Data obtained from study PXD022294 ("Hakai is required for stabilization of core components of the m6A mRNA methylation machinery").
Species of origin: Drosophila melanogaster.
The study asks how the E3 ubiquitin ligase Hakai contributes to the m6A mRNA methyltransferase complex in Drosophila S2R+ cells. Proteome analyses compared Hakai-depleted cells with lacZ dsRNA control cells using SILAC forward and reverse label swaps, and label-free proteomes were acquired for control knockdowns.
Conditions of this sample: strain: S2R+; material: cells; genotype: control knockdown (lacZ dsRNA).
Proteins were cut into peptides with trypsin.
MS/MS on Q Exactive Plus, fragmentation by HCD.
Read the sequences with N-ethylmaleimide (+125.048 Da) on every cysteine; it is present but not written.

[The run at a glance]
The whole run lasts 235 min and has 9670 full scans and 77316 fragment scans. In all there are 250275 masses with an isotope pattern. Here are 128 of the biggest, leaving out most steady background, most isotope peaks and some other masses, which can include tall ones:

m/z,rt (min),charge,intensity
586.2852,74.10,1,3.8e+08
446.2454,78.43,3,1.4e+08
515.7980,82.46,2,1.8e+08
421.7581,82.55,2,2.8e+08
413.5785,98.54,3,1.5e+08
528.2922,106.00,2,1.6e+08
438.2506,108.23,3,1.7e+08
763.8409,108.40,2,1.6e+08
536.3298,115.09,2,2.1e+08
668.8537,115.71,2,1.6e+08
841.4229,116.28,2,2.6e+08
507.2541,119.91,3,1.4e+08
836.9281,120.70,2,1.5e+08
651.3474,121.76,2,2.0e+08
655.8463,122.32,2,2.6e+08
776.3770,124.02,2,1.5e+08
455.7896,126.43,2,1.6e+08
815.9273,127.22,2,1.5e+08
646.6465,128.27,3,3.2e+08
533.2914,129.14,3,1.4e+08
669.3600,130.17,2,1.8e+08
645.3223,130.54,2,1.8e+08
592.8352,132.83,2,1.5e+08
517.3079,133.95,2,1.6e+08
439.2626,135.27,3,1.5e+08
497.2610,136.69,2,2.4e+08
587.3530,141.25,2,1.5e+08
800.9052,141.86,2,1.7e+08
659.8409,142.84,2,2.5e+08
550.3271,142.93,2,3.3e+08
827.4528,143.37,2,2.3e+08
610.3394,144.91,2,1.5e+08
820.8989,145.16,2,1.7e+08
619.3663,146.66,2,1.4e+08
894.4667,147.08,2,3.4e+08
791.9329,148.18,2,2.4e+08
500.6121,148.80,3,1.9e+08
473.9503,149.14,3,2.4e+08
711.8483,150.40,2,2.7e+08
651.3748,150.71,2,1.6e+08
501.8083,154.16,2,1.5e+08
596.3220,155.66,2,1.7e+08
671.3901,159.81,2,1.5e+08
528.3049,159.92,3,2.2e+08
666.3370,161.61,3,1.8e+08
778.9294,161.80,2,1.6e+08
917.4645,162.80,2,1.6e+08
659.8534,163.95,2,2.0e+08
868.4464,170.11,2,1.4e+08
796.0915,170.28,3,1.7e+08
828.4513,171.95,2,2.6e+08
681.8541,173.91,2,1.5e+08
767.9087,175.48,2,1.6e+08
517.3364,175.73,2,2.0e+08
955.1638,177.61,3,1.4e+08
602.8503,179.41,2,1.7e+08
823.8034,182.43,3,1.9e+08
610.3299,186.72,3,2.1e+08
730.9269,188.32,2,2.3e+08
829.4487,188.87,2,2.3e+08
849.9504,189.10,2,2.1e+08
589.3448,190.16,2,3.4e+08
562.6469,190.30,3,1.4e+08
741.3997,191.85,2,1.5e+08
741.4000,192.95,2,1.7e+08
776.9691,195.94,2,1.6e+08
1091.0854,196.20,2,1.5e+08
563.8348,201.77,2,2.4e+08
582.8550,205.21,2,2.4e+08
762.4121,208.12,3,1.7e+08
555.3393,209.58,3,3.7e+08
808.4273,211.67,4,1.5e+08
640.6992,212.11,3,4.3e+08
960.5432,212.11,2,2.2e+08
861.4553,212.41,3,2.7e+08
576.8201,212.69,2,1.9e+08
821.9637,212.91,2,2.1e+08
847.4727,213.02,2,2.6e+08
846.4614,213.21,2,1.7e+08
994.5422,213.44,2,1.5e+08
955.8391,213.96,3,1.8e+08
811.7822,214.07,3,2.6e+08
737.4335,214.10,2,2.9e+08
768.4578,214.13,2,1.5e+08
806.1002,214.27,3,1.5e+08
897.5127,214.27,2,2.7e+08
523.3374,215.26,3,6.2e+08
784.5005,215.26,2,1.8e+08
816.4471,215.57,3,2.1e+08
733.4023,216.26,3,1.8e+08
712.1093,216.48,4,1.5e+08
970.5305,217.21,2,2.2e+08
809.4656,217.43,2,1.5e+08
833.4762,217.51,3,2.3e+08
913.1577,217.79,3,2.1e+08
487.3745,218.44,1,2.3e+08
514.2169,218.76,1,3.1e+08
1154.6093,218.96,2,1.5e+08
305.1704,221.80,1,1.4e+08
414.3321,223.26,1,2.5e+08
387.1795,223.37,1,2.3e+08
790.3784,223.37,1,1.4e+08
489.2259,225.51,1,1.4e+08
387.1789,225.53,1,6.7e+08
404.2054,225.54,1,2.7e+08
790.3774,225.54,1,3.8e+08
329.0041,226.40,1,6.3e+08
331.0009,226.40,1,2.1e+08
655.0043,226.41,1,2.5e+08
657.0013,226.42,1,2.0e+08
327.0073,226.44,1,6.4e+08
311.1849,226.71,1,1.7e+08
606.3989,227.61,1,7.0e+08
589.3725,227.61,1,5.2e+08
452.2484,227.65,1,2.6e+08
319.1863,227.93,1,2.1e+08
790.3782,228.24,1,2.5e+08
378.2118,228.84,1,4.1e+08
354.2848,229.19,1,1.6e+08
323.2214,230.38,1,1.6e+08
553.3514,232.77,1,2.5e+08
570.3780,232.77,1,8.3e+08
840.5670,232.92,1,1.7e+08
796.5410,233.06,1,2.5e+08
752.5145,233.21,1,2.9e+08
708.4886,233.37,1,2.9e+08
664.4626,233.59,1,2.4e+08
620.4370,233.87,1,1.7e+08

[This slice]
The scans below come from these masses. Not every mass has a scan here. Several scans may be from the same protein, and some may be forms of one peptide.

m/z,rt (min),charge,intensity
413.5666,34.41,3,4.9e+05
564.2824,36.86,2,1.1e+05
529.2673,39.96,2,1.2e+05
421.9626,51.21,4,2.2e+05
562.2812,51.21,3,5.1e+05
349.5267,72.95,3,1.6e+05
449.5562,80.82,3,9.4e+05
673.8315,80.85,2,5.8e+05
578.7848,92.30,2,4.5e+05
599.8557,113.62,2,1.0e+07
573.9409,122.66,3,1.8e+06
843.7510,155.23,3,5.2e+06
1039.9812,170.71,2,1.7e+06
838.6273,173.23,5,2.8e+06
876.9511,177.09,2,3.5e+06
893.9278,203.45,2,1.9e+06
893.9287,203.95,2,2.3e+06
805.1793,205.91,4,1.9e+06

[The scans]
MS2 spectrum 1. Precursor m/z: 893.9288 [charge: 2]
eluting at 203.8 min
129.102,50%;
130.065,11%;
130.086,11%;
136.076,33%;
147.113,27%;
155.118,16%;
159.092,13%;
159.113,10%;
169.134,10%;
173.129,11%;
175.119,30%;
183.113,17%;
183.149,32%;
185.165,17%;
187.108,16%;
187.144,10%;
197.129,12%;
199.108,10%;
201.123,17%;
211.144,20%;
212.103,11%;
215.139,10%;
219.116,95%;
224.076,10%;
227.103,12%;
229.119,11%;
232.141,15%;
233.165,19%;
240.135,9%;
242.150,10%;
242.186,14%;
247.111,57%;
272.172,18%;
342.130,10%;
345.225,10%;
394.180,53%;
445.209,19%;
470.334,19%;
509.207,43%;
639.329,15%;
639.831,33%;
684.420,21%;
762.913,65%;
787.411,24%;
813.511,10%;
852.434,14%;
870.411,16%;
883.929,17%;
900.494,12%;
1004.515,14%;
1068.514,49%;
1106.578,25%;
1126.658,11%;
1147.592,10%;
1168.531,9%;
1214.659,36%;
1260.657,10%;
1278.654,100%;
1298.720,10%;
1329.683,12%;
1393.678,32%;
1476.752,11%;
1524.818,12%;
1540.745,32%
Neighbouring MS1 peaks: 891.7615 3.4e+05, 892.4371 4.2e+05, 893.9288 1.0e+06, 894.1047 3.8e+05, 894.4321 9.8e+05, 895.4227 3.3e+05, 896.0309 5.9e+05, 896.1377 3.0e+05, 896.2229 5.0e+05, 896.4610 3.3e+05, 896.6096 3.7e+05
Labelled peaks: 1278.654 -> y11, 219.116 -> a2, 247.111 -> b2, 394.180 -> b3, 1068.514 -> y9, 509.207 -> b4, 1214.659 -> y11-CH4SO, 639.831 -> y11++, 183.149 -> int(PI-CO), 1540.745 -> y13, 1393.678 -> y12, 175.119 -> y1, 211.144 -> int(PI), 445.209 -> b4-CH4SO, 201.123 -> int(IS), 183.113 -> b2-CH4SO, 232.141 -> y2, 639.329 -> y5, 1004.515 -> y9-CH4SO, 852.434 -> y7, 1329.683 -> y12-CH4SO, 1476.752 -> y13-CH4SO, 173.129 -> int(IS-CO), 345.225 -> y3
Best hit: M(+15.99)VFDPISENVFM(+15.99)LGR
Conf.: 99%

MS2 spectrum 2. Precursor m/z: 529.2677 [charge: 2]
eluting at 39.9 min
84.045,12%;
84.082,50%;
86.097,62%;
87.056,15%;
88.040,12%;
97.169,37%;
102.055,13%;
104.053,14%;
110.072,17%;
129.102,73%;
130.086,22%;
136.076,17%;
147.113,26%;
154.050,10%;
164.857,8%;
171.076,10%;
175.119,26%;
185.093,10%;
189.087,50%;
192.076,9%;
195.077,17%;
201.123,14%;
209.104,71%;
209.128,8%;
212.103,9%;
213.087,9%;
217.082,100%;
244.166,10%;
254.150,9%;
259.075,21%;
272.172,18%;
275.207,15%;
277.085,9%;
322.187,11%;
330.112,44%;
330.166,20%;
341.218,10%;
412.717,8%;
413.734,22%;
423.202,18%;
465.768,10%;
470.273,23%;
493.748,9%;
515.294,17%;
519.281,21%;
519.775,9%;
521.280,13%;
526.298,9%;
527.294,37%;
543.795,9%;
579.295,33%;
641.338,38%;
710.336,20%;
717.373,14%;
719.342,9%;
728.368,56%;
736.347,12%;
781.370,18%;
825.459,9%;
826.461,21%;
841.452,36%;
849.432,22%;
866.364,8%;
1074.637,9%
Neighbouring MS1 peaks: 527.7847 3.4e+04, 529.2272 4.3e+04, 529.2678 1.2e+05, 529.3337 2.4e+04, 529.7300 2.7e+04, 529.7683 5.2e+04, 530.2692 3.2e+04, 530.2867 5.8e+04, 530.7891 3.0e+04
Labelled peaks: 217.082 -> b2, 86.097 -> L/I immonium, 728.368 -> y7, 189.087 -> a2, 641.338 -> y6, 527.294 -> y5, 841.452 -> y8, 175.119 -> y1, 470.273 -> y4, 330.166 -> b3, 272.172 -> y2, 87.056 -> N immonium, 102.055 -> E immonium, 84.045 -> E-H2O immonium, 412.717 -> y8-NH3++
Best hit: SELSNGPTPR
Conf.: 99%
Apparently also in the isolation window: EM(+15.99)AMGVM(+15.99)TR (2+, m/z 529.23): 277.085 -> b2, 423.202 -> y3, 579.295 -> y5, 710.336 -> y6, 781.370 -> y7

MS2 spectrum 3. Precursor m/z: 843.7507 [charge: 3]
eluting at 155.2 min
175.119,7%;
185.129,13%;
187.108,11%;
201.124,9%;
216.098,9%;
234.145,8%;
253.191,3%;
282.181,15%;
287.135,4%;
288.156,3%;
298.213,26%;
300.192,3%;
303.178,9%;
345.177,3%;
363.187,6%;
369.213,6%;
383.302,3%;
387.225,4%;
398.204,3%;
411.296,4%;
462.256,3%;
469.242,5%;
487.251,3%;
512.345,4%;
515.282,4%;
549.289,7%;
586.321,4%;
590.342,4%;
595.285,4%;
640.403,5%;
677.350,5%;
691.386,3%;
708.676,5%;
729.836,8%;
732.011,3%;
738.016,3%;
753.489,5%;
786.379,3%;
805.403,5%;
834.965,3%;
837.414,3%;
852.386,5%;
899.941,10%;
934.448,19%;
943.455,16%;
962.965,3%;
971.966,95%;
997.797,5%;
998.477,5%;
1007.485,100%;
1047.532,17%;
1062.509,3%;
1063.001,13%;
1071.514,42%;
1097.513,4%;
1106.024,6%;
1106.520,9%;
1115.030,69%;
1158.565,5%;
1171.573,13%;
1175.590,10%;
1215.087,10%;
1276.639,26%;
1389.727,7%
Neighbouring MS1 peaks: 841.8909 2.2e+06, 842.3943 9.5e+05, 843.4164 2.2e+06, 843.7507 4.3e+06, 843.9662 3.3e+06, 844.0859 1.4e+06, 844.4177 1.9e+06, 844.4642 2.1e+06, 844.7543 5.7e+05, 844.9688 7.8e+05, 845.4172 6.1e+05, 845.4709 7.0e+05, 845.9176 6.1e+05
Labelled peaks: none made
Best hit: not identified
Part of the spectrum fits: ALLLTQIEQQSVESK (2+, m/z 843.97): 185.129 -> b2, 234.145 -> y2, 298.213 -> b3, 363.187 -> y3, 411.296 -> b4, 462.256 -> y4, 512.345 -> b5, 549.289 -> y5, 640.403 -> b6, 677.350 -> y6, 753.489 -> b7, 805.403 -> y7, 934.448 -> y8, 1047.532 -> y9, 1175.590 -> y10, 1276.639 -> y11, 1389.727 -> y12

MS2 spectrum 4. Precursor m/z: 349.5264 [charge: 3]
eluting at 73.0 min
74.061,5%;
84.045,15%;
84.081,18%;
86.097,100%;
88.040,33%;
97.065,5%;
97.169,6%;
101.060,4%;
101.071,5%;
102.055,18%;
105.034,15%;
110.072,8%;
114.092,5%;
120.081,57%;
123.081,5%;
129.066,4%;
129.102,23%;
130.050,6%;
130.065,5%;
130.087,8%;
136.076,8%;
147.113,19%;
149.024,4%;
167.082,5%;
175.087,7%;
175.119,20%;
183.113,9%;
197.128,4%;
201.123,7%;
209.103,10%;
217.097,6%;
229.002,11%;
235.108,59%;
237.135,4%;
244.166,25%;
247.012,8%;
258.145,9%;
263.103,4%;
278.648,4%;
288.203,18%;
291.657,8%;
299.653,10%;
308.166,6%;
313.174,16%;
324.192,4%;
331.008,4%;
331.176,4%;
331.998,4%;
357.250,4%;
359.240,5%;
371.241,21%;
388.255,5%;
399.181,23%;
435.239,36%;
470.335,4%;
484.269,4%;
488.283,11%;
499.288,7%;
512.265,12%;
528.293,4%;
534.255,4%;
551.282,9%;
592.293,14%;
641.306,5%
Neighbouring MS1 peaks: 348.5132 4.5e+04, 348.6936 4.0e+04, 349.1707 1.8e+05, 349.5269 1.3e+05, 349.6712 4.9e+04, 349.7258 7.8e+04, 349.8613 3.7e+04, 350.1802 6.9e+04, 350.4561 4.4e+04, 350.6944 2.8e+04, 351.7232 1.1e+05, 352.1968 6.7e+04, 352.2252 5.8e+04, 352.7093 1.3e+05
Labelled peaks: none made
Best hit: no reliable match

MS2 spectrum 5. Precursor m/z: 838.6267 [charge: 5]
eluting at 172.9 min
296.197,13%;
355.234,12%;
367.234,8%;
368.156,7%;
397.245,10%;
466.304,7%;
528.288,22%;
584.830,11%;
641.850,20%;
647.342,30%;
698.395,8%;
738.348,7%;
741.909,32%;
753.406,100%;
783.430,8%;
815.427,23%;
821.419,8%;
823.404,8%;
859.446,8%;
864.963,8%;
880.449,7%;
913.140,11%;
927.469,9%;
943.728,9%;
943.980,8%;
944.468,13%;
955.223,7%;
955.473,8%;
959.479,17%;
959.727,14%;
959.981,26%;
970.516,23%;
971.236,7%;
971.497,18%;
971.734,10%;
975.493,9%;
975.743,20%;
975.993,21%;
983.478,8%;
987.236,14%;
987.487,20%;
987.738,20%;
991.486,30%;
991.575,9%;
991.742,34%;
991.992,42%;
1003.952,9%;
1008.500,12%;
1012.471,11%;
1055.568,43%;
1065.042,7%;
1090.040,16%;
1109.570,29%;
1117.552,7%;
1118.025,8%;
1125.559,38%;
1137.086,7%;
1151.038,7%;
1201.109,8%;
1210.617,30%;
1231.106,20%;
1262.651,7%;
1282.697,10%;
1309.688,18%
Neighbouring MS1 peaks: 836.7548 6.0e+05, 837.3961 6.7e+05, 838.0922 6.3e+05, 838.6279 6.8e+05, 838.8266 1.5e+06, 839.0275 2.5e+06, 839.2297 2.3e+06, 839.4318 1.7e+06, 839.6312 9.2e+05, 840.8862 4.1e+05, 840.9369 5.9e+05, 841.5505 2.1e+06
Labelled peaks: none made
Best hit: no reliable match

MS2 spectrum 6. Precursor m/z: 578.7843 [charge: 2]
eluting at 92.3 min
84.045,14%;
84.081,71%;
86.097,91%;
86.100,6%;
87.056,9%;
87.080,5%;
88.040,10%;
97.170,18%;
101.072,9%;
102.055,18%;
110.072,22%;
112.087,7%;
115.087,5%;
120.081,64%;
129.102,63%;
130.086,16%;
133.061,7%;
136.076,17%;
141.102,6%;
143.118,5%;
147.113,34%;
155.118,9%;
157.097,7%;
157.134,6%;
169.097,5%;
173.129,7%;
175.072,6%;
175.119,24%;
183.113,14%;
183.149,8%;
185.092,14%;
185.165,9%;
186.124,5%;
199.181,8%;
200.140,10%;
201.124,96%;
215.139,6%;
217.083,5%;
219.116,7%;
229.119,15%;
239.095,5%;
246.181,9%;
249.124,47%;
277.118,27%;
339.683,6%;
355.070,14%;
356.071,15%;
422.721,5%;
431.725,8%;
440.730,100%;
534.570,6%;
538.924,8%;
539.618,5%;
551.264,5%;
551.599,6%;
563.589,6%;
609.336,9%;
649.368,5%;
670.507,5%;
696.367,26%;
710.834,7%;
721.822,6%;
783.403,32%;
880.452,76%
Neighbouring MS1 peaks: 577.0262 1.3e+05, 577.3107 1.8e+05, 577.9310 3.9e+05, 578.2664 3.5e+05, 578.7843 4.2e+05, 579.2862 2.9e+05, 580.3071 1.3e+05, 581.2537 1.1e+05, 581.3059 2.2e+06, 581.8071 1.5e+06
Labelled peaks: 440.730 -> y8++, 86.097 -> L/I immonium, 880.452 -> y8, 120.081 -> F immonium, 249.124 -> a2, 783.403 -> y7, 277.118 -> b2, 696.367 -> y6, 175.119 -> y1, 102.055 -> E immonium, 136.076 -> Y immonium, 84.045 -> E-H2O immonium, 185.092 -> int(PS), 609.336 -> y5, 431.725 -> y8-H2O++, 157.097 -> int(PS-CO), 112.087 -> R-NH3 immonium, 339.683 -> y6-H2O++, 175.072 -> int(SS), 215.139 -> int(TL)
Best hit: FEPSSGYTLR
Conf.: 99%

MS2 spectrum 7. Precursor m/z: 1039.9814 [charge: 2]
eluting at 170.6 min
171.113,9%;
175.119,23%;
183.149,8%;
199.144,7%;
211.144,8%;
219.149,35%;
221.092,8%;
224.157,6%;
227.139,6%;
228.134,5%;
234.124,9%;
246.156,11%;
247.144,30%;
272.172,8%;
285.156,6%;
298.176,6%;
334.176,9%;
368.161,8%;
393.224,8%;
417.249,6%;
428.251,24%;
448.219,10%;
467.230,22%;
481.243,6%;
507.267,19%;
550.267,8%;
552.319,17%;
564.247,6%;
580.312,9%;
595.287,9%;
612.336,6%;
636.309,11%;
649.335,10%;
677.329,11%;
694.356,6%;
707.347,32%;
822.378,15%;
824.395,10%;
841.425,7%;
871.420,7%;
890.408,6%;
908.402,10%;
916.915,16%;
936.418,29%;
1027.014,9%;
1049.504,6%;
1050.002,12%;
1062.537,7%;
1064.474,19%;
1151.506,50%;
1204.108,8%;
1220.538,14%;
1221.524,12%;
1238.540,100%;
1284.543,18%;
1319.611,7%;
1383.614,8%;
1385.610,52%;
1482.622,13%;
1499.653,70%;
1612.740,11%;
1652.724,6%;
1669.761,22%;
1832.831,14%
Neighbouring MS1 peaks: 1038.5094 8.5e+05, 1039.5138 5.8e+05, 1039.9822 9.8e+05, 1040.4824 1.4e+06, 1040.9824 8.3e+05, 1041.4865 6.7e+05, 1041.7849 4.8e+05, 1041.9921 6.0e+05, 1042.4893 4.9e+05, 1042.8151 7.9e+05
Labelled peaks: 1238.540 -> y11, 1499.653 -> y13, 1385.610 -> y12, 1151.506 -> y10, 219.149 -> a2, 707.347 -> y6, 247.144 -> b2, 936.418 -> y8, 175.119 -> y1, 467.230 -> b4, 1669.761 -> y15, 507.267 -> y4, 1064.474 -> y9, 552.319 -> a5, 916.915 -> y16++, 822.378 -> y7, 1832.831 -> y16, 1220.538 -> y11-H2O, 1482.622 -> y13-NH3, 1221.524 -> y11-NH3, 246.156 -> y2, 677.329 -> b6-NH3, 636.309 -> y5, 1612.740 -> y14, 448.219 -> int(YGLN), 908.402 -> y16-NH3++, 824.395 -> b7-NH3, 580.312 -> b5, 334.176 -> int(YGL), 171.113 -> int(GL), 221.092 -> int(YG), 393.224 -> y3, 841.425 -> b7, 694.356 -> b6, 285.156 -> int(GLN), 1652.724 -> y15-NH3, 228.134 -> int(LN)
Best hit: FVYGLNFSSQNDAENFAR
Conf.: 99%

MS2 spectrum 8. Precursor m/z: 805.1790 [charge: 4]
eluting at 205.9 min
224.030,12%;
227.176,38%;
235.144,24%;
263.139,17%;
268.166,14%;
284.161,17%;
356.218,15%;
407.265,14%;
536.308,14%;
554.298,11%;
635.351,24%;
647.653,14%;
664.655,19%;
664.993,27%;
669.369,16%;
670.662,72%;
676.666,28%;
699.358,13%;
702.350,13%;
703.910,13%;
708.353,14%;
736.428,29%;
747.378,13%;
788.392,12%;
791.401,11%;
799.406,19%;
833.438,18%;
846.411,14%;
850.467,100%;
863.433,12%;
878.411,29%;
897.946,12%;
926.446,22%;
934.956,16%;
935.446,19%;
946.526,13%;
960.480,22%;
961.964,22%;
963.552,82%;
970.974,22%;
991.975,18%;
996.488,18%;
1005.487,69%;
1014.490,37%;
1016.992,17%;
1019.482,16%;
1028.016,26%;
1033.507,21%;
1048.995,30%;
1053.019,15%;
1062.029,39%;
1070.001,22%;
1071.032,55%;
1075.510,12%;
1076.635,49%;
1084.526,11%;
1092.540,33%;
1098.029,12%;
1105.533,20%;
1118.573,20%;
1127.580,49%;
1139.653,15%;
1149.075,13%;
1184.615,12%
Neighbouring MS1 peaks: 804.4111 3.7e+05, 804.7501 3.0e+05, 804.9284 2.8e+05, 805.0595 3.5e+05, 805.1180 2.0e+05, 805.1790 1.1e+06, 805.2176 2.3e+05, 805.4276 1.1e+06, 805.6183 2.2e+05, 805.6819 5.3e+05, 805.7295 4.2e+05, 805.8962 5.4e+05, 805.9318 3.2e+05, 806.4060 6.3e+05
Labelled peaks: none made
Best hit: no confident match

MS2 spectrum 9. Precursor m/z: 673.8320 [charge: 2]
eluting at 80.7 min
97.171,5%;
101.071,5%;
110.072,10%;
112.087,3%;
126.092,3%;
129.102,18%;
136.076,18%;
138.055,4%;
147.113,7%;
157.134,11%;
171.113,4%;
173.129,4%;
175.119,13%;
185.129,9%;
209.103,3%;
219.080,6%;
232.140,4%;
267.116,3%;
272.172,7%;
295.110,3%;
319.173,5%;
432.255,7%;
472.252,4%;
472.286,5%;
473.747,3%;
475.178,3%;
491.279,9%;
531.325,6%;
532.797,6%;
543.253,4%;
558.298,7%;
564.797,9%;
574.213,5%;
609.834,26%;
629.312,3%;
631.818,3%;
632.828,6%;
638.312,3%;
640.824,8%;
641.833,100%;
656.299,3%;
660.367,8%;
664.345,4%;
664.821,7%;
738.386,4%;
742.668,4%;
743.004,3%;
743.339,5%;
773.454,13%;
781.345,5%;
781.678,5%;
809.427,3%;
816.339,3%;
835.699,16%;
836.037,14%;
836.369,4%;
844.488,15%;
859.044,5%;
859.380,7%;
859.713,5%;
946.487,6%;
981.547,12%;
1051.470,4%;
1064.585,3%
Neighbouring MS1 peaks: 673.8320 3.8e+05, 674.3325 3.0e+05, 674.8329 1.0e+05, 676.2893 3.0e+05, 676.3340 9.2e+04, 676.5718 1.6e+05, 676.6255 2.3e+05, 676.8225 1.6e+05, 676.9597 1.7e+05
Labelled peaks: 641.833 -> precursor-CH4SO++, 844.488 -> y8, 175.119 -> y1, 773.454 -> y7, 981.547 -> y9, 110.072 -> H immonium, 564.797 -> y10++, 491.279 -> y9++, 660.367 -> y6, 432.255 -> y4, 664.821 -> precursor-H2O++, 532.797 -> y10-CH4SO++, 219.080 -> b2, 531.325 -> y5, 574.213 -> b5, 319.173 -> y3, 232.140 -> y2, 629.312 -> y11-H2O++, 112.087 -> R-NH3 immonium, 1064.585 -> y10-CH4SO, 638.312 -> y11++, 816.339 -> b7
Best hit: AM(+15.99)M(+15.99)HALEVLSGR
Conf.: 99%

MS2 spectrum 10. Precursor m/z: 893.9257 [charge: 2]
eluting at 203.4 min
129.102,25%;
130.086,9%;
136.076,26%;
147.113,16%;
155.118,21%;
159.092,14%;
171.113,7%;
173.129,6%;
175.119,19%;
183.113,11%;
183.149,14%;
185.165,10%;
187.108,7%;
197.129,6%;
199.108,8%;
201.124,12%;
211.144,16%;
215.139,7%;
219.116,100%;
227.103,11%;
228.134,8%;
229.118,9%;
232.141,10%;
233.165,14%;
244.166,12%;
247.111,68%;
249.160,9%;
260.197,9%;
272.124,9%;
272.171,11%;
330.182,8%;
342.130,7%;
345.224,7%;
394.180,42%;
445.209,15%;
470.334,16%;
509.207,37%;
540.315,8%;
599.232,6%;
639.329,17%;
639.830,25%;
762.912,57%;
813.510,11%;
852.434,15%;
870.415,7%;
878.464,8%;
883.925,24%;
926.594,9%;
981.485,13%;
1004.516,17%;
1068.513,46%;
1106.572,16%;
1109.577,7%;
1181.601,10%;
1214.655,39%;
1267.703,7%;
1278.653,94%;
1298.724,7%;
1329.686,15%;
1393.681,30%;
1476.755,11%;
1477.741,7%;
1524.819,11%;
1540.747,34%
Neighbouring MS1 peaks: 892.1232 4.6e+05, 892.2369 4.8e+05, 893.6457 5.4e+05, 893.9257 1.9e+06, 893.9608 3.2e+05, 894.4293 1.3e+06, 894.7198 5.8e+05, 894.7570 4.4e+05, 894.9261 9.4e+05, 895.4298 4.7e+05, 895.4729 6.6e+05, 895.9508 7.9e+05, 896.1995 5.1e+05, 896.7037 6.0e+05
Same precursor as scan 1 and at about the same time. The peaks in common include that scan's y3, y5, y7, y9, y11, y11++, y12 and y13.
Labelled peaks: 219.116 -> a2, 1278.653 -> y11, 247.111 -> b2, 1068.513 -> y9, 394.180 -> b3, 1214.655 -> y11-CH4SO, 509.207 -> b4, 1540.747 -> y13, 1393.681 -> y12, 639.830 -> y11++, 175.119 -> y1, 1004.516 -> y9-CH4SO, 639.329 -> y5, 211.144 -> int(PI), 445.209 -> b4-CH4SO, 1329.686 -> y12-CH4SO, 852.434 -> y7, 183.149 -> int(PI-CO), 981.485 -> y8, 201.124 -> int(IS), 183.113 -> b2-CH4SO, 1476.755 -> y13-CH4SO, 232.141 -> y2, 1181.601 -> y10, 330.182 -> b3-CH4SO, 171.113 -> int(LG), 345.224 -> y3, 173.129 -> int(IS-CO)
Best hit: M(+15.99)VFDPISENVFM(+15.99)LGR
Conf.: 99%

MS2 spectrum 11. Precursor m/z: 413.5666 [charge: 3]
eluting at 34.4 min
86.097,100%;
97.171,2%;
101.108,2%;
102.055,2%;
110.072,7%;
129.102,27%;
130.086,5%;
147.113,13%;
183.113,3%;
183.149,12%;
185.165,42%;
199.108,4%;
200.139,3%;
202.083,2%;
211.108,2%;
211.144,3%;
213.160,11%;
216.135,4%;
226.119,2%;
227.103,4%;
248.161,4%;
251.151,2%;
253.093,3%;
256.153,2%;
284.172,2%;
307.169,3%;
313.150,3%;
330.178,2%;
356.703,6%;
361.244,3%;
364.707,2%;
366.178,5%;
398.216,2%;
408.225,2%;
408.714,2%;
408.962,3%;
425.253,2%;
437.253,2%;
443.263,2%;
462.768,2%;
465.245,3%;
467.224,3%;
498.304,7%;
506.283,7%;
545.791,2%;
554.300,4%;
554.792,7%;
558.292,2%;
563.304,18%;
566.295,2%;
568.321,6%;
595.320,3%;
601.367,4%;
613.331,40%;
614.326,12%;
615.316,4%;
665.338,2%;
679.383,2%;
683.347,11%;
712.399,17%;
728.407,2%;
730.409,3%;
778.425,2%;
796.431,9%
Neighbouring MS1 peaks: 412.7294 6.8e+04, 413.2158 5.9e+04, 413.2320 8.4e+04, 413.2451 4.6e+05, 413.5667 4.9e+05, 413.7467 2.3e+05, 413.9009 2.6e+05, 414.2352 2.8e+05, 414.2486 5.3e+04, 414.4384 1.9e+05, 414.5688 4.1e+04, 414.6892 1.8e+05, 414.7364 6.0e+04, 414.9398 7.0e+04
Labelled peaks: 86.097 -> L/I immonium, 129.102 -> y1-H2O, 563.304 -> y12++, 147.113 -> y1, 554.792 -> y12-NH3++, 110.072 -> H immonium, 506.283 -> y11++, 130.086 -> y1-NH3, 554.300 -> y12-H2O++, 200.139 -> a2, 256.153 -> y5++, 284.172 -> y2, 211.108 -> b2-NH3, 679.383 -> y7-H2O, 437.253 -> y4-NH3, 101.108 -> K immonium
Best hit: LNVASGSVGGLHK
Conf.: 65%
Apparently also in the isolation window: LVDHLTK (2+, m/z 413.24): 213.160 -> b2, 248.161 -> y2, 361.244 -> y3, 465.245 -> b4, 498.304 -> y4, 613.331 -> y5, 712.399 -> y6

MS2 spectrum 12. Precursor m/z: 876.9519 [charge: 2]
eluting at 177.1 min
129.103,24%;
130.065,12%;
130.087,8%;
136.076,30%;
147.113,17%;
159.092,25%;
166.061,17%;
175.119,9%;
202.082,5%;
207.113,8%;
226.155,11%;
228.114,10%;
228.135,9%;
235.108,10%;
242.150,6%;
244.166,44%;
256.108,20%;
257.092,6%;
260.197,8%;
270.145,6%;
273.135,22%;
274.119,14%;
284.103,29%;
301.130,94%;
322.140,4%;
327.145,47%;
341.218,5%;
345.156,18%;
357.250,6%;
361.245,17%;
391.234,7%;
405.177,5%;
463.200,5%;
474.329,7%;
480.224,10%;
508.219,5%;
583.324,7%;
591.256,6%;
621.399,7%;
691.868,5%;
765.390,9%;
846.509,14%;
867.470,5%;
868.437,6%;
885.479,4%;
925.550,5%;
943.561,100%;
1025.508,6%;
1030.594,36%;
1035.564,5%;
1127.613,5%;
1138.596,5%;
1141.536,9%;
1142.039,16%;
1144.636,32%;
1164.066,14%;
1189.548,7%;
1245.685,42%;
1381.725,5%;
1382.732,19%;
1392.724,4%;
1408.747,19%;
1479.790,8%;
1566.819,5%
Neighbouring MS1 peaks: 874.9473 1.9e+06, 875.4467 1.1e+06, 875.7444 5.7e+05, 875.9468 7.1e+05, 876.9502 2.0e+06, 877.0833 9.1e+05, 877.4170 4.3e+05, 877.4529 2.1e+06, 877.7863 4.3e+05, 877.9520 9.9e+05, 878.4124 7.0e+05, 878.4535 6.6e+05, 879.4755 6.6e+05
Labelled peaks: 943.561 -> y8, 327.145 -> b3-H2O, 1245.685 -> y11, 1030.594 -> y9, 1144.636 -> y10, 136.076 -> Y immonium, 159.092 -> W immonium, 129.103 -> y1-H2O, 256.108 -> b2-H2O, 1408.747 -> y12, 345.156 -> b3, 147.113 -> y1, 361.245 -> y3, 846.509 -> y7, 274.119 -> b2, 480.224 -> a4, 235.108 -> int(AY), 1479.790 -> y13, 130.087 -> y1-NH3, 260.197 -> y2, 207.113 -> int(AY-CO), 621.399 -> y5, 583.324 -> int(PPQFL), 474.329 -> y4, 868.437 -> precursor-NH3++, 591.256 -> b5-H2O, 202.082 -> int(NS), 1127.613 -> y10-NH3, 508.219 -> b4, 925.550 -> y8-H2O, 1566.819 -> y14, 322.140 -> int(SAY)
Best hit: WSAYTNSPPQFLTLK
Conf.: 99%

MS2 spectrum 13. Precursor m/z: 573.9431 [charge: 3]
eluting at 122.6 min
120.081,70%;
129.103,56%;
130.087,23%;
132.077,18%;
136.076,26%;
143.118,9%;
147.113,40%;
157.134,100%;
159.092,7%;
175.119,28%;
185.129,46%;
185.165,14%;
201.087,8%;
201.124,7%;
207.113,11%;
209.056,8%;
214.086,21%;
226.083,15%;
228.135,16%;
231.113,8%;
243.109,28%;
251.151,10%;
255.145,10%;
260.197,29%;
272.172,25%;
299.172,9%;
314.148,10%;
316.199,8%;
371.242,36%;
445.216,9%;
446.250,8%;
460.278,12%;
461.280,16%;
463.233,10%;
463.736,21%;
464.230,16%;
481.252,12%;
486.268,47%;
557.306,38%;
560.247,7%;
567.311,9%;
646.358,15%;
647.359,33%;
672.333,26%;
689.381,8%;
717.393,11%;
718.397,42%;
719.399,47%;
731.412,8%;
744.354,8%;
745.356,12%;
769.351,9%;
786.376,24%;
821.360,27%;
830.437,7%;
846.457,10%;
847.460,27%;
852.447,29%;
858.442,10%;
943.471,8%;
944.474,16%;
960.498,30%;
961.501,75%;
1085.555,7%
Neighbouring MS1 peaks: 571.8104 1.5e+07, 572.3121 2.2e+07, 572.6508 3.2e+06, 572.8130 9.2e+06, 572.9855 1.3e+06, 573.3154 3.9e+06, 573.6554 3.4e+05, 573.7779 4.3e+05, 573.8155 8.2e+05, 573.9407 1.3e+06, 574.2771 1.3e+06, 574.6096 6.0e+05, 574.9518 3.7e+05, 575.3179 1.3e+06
Labelled peaks: 120.081 -> F immonium, 486.268 -> y4, 557.306 -> y5, 371.242 -> y3, 175.119 -> y1, 821.360 -> b7, 672.333 -> y6, 272.172 -> y2, 786.376 -> y7, 207.113 -> a2, 255.145 -> y2-NH3, 769.351 -> y7-NH3, 560.247 -> b5
Best hit: FSTHSFNLNDADVPR
Conf.: 99%

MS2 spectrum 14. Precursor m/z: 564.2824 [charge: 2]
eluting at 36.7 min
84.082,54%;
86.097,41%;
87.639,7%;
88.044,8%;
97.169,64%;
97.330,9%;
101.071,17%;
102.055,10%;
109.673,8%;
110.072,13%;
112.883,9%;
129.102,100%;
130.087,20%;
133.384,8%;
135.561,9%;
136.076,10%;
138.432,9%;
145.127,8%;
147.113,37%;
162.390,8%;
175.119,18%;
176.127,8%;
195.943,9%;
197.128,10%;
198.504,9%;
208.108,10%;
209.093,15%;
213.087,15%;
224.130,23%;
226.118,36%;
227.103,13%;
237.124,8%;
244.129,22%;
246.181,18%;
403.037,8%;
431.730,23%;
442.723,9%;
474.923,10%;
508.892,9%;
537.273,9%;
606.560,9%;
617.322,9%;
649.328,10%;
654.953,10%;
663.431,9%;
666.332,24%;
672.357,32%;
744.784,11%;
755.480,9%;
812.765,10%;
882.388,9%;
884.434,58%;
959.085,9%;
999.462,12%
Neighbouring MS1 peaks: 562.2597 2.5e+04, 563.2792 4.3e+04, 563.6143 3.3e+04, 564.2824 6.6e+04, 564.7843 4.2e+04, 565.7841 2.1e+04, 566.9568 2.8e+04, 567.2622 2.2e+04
Labelled peaks: 129.102 -> y1-H2O, 884.434 -> y8, 84.082 -> K-NH3 immonium, 147.113 -> y1, 226.118 -> b2-H2O, 672.357 -> y6, 244.129 -> b2, 130.087 -> y1-NH3, 246.181 -> y2, 227.103 -> b2-NH3, 999.462 -> y9, 102.055 -> E immonium, 882.388 -> b8, 442.723 -> y8++
Best hit: KDPDPEAEVK
Conf.: 99%

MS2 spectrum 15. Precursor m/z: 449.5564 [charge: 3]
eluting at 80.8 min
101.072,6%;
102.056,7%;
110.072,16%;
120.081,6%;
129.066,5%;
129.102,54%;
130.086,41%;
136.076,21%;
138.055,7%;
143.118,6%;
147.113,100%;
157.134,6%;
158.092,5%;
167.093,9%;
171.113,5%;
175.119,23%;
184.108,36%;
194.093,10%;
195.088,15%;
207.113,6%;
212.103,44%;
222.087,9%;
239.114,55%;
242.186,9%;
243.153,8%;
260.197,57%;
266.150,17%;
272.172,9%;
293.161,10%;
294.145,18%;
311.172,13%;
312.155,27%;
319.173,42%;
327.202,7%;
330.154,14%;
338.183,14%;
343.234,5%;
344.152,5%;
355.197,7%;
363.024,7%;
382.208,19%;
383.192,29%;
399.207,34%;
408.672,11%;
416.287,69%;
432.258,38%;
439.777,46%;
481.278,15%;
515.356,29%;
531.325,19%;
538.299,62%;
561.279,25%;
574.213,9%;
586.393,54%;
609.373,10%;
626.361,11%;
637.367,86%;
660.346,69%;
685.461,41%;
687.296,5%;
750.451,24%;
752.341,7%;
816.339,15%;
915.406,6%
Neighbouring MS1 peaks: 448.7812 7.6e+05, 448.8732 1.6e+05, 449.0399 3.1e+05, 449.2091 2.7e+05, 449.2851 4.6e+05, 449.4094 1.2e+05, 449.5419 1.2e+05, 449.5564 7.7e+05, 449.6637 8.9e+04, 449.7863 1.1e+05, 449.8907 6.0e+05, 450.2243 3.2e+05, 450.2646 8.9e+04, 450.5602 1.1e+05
Same neutral mass as scan 9, in a different charge state and at about the same time. The peaks in common include that scan's b5, b7, y1, y3, y4 and y5.
Labelled peaks: 319.173 -> y3, 432.258 -> y4, 175.119 -> y1, 531.325 -> y5, 110.072 -> H immonium, 816.339 -> b7, 408.672 -> b7++, 574.213 -> b5, 102.056 -> E immonium, 752.341 -> b7-CH4SO, 915.406 -> b8, 344.152 -> b6++, 687.296 -> b6, 158.092 -> y1-NH3
Best hit: AM(+15.99)M(+15.99)HALEVLSGR
Conf.: 90%

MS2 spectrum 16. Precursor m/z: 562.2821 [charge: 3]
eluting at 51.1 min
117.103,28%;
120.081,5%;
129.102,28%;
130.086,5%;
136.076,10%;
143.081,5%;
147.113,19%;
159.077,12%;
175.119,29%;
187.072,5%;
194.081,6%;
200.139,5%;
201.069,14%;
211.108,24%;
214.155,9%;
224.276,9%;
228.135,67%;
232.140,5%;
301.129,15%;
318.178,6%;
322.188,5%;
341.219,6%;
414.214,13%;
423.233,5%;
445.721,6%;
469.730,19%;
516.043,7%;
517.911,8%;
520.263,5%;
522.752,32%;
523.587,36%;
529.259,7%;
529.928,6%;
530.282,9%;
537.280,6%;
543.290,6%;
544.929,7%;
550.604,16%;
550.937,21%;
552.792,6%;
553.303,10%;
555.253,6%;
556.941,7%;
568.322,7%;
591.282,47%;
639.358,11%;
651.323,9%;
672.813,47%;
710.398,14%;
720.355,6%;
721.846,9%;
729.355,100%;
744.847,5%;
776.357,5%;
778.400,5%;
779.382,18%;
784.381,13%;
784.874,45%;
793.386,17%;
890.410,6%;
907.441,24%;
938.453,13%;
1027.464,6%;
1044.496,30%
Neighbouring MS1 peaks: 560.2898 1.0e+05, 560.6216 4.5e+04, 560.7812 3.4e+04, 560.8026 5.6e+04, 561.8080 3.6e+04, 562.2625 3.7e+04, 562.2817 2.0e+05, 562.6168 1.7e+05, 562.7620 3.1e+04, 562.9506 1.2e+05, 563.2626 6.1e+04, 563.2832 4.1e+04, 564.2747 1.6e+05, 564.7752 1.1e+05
Labelled peaks: 729.355 -> y11++, 228.135 -> b2, 672.813 -> y10++, 591.282 -> y9++, 784.874 -> y12-NH3++, 522.752 -> y8++, 1044.496 -> y8, 175.119 -> y1, 907.441 -> y7, 211.108 -> b2-NH3, 779.382 -> y6, 793.386 -> y12++, 301.129 -> int(YH), 784.381 -> y12-H2O++, 414.214 -> int(IYH), 136.076 -> Y immonium, 651.323 -> y5, 529.259 -> y12+++, 1027.464 -> y8-NH3, 341.219 -> b3, 890.410 -> y7-NH3, 720.355 -> y11-H2O++, 537.280 -> y4, 778.400 -> b6, 120.081 -> F immonium, 200.139 -> a2, 322.188 -> y2, 423.233 -> y3
Best hit: VQIYHHQQNNTFR
Conf.: 99%

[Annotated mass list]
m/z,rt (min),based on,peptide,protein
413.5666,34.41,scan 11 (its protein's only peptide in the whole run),LNVASGSVGGLHK (uncertain),"melt, if the peptide is right (rests on one peptide)"
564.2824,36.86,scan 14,KDPDPEAEVK,ena
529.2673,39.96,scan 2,SELSNGPTPR,muskelin
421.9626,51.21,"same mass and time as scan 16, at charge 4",VQIYHHQQNNTFR,ena
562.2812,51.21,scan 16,VQIYHHQQNNTFR,ena
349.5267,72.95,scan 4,no label,-
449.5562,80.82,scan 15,AM(+15.99)M(+15.99)HALEVLSGR,ena
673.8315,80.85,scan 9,AM(+15.99)M(+15.99)HALEVLSGR,ena
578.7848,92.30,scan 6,FEPSSGYTLR,muskelin
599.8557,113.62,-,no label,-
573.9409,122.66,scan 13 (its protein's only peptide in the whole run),FSTHSFNLNDADVPR,FBXO19 (rests on one peptide)
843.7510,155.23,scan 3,no label,-
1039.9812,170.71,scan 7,FVYGLNFSSQNDAENFAR,ena
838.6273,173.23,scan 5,no label,-
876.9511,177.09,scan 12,WSAYTNSPPQFLTLK,muskelin
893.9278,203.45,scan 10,M(+15.99)VFDPISENVFM(+15.99)LGR,muskelin
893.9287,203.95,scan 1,M(+15.99)VFDPISENVFM(+15.99)LGR,muskelin
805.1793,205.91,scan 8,no label,-

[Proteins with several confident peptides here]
- Scans 1, 2, 6, 10 and 12: 4 peptides of AT11715p (muskelin, Q8MR83). These scans cover residues 79-93, 345-354, 359-373 and 547-556 of its 853 residues.
- Scans 7, 9, 14, 15 and 16: 4 peptides of Protein enabled (ena, Q8T4F7). These scans cover residues 331-343, 381-410 and 857-866 of its 980 residues.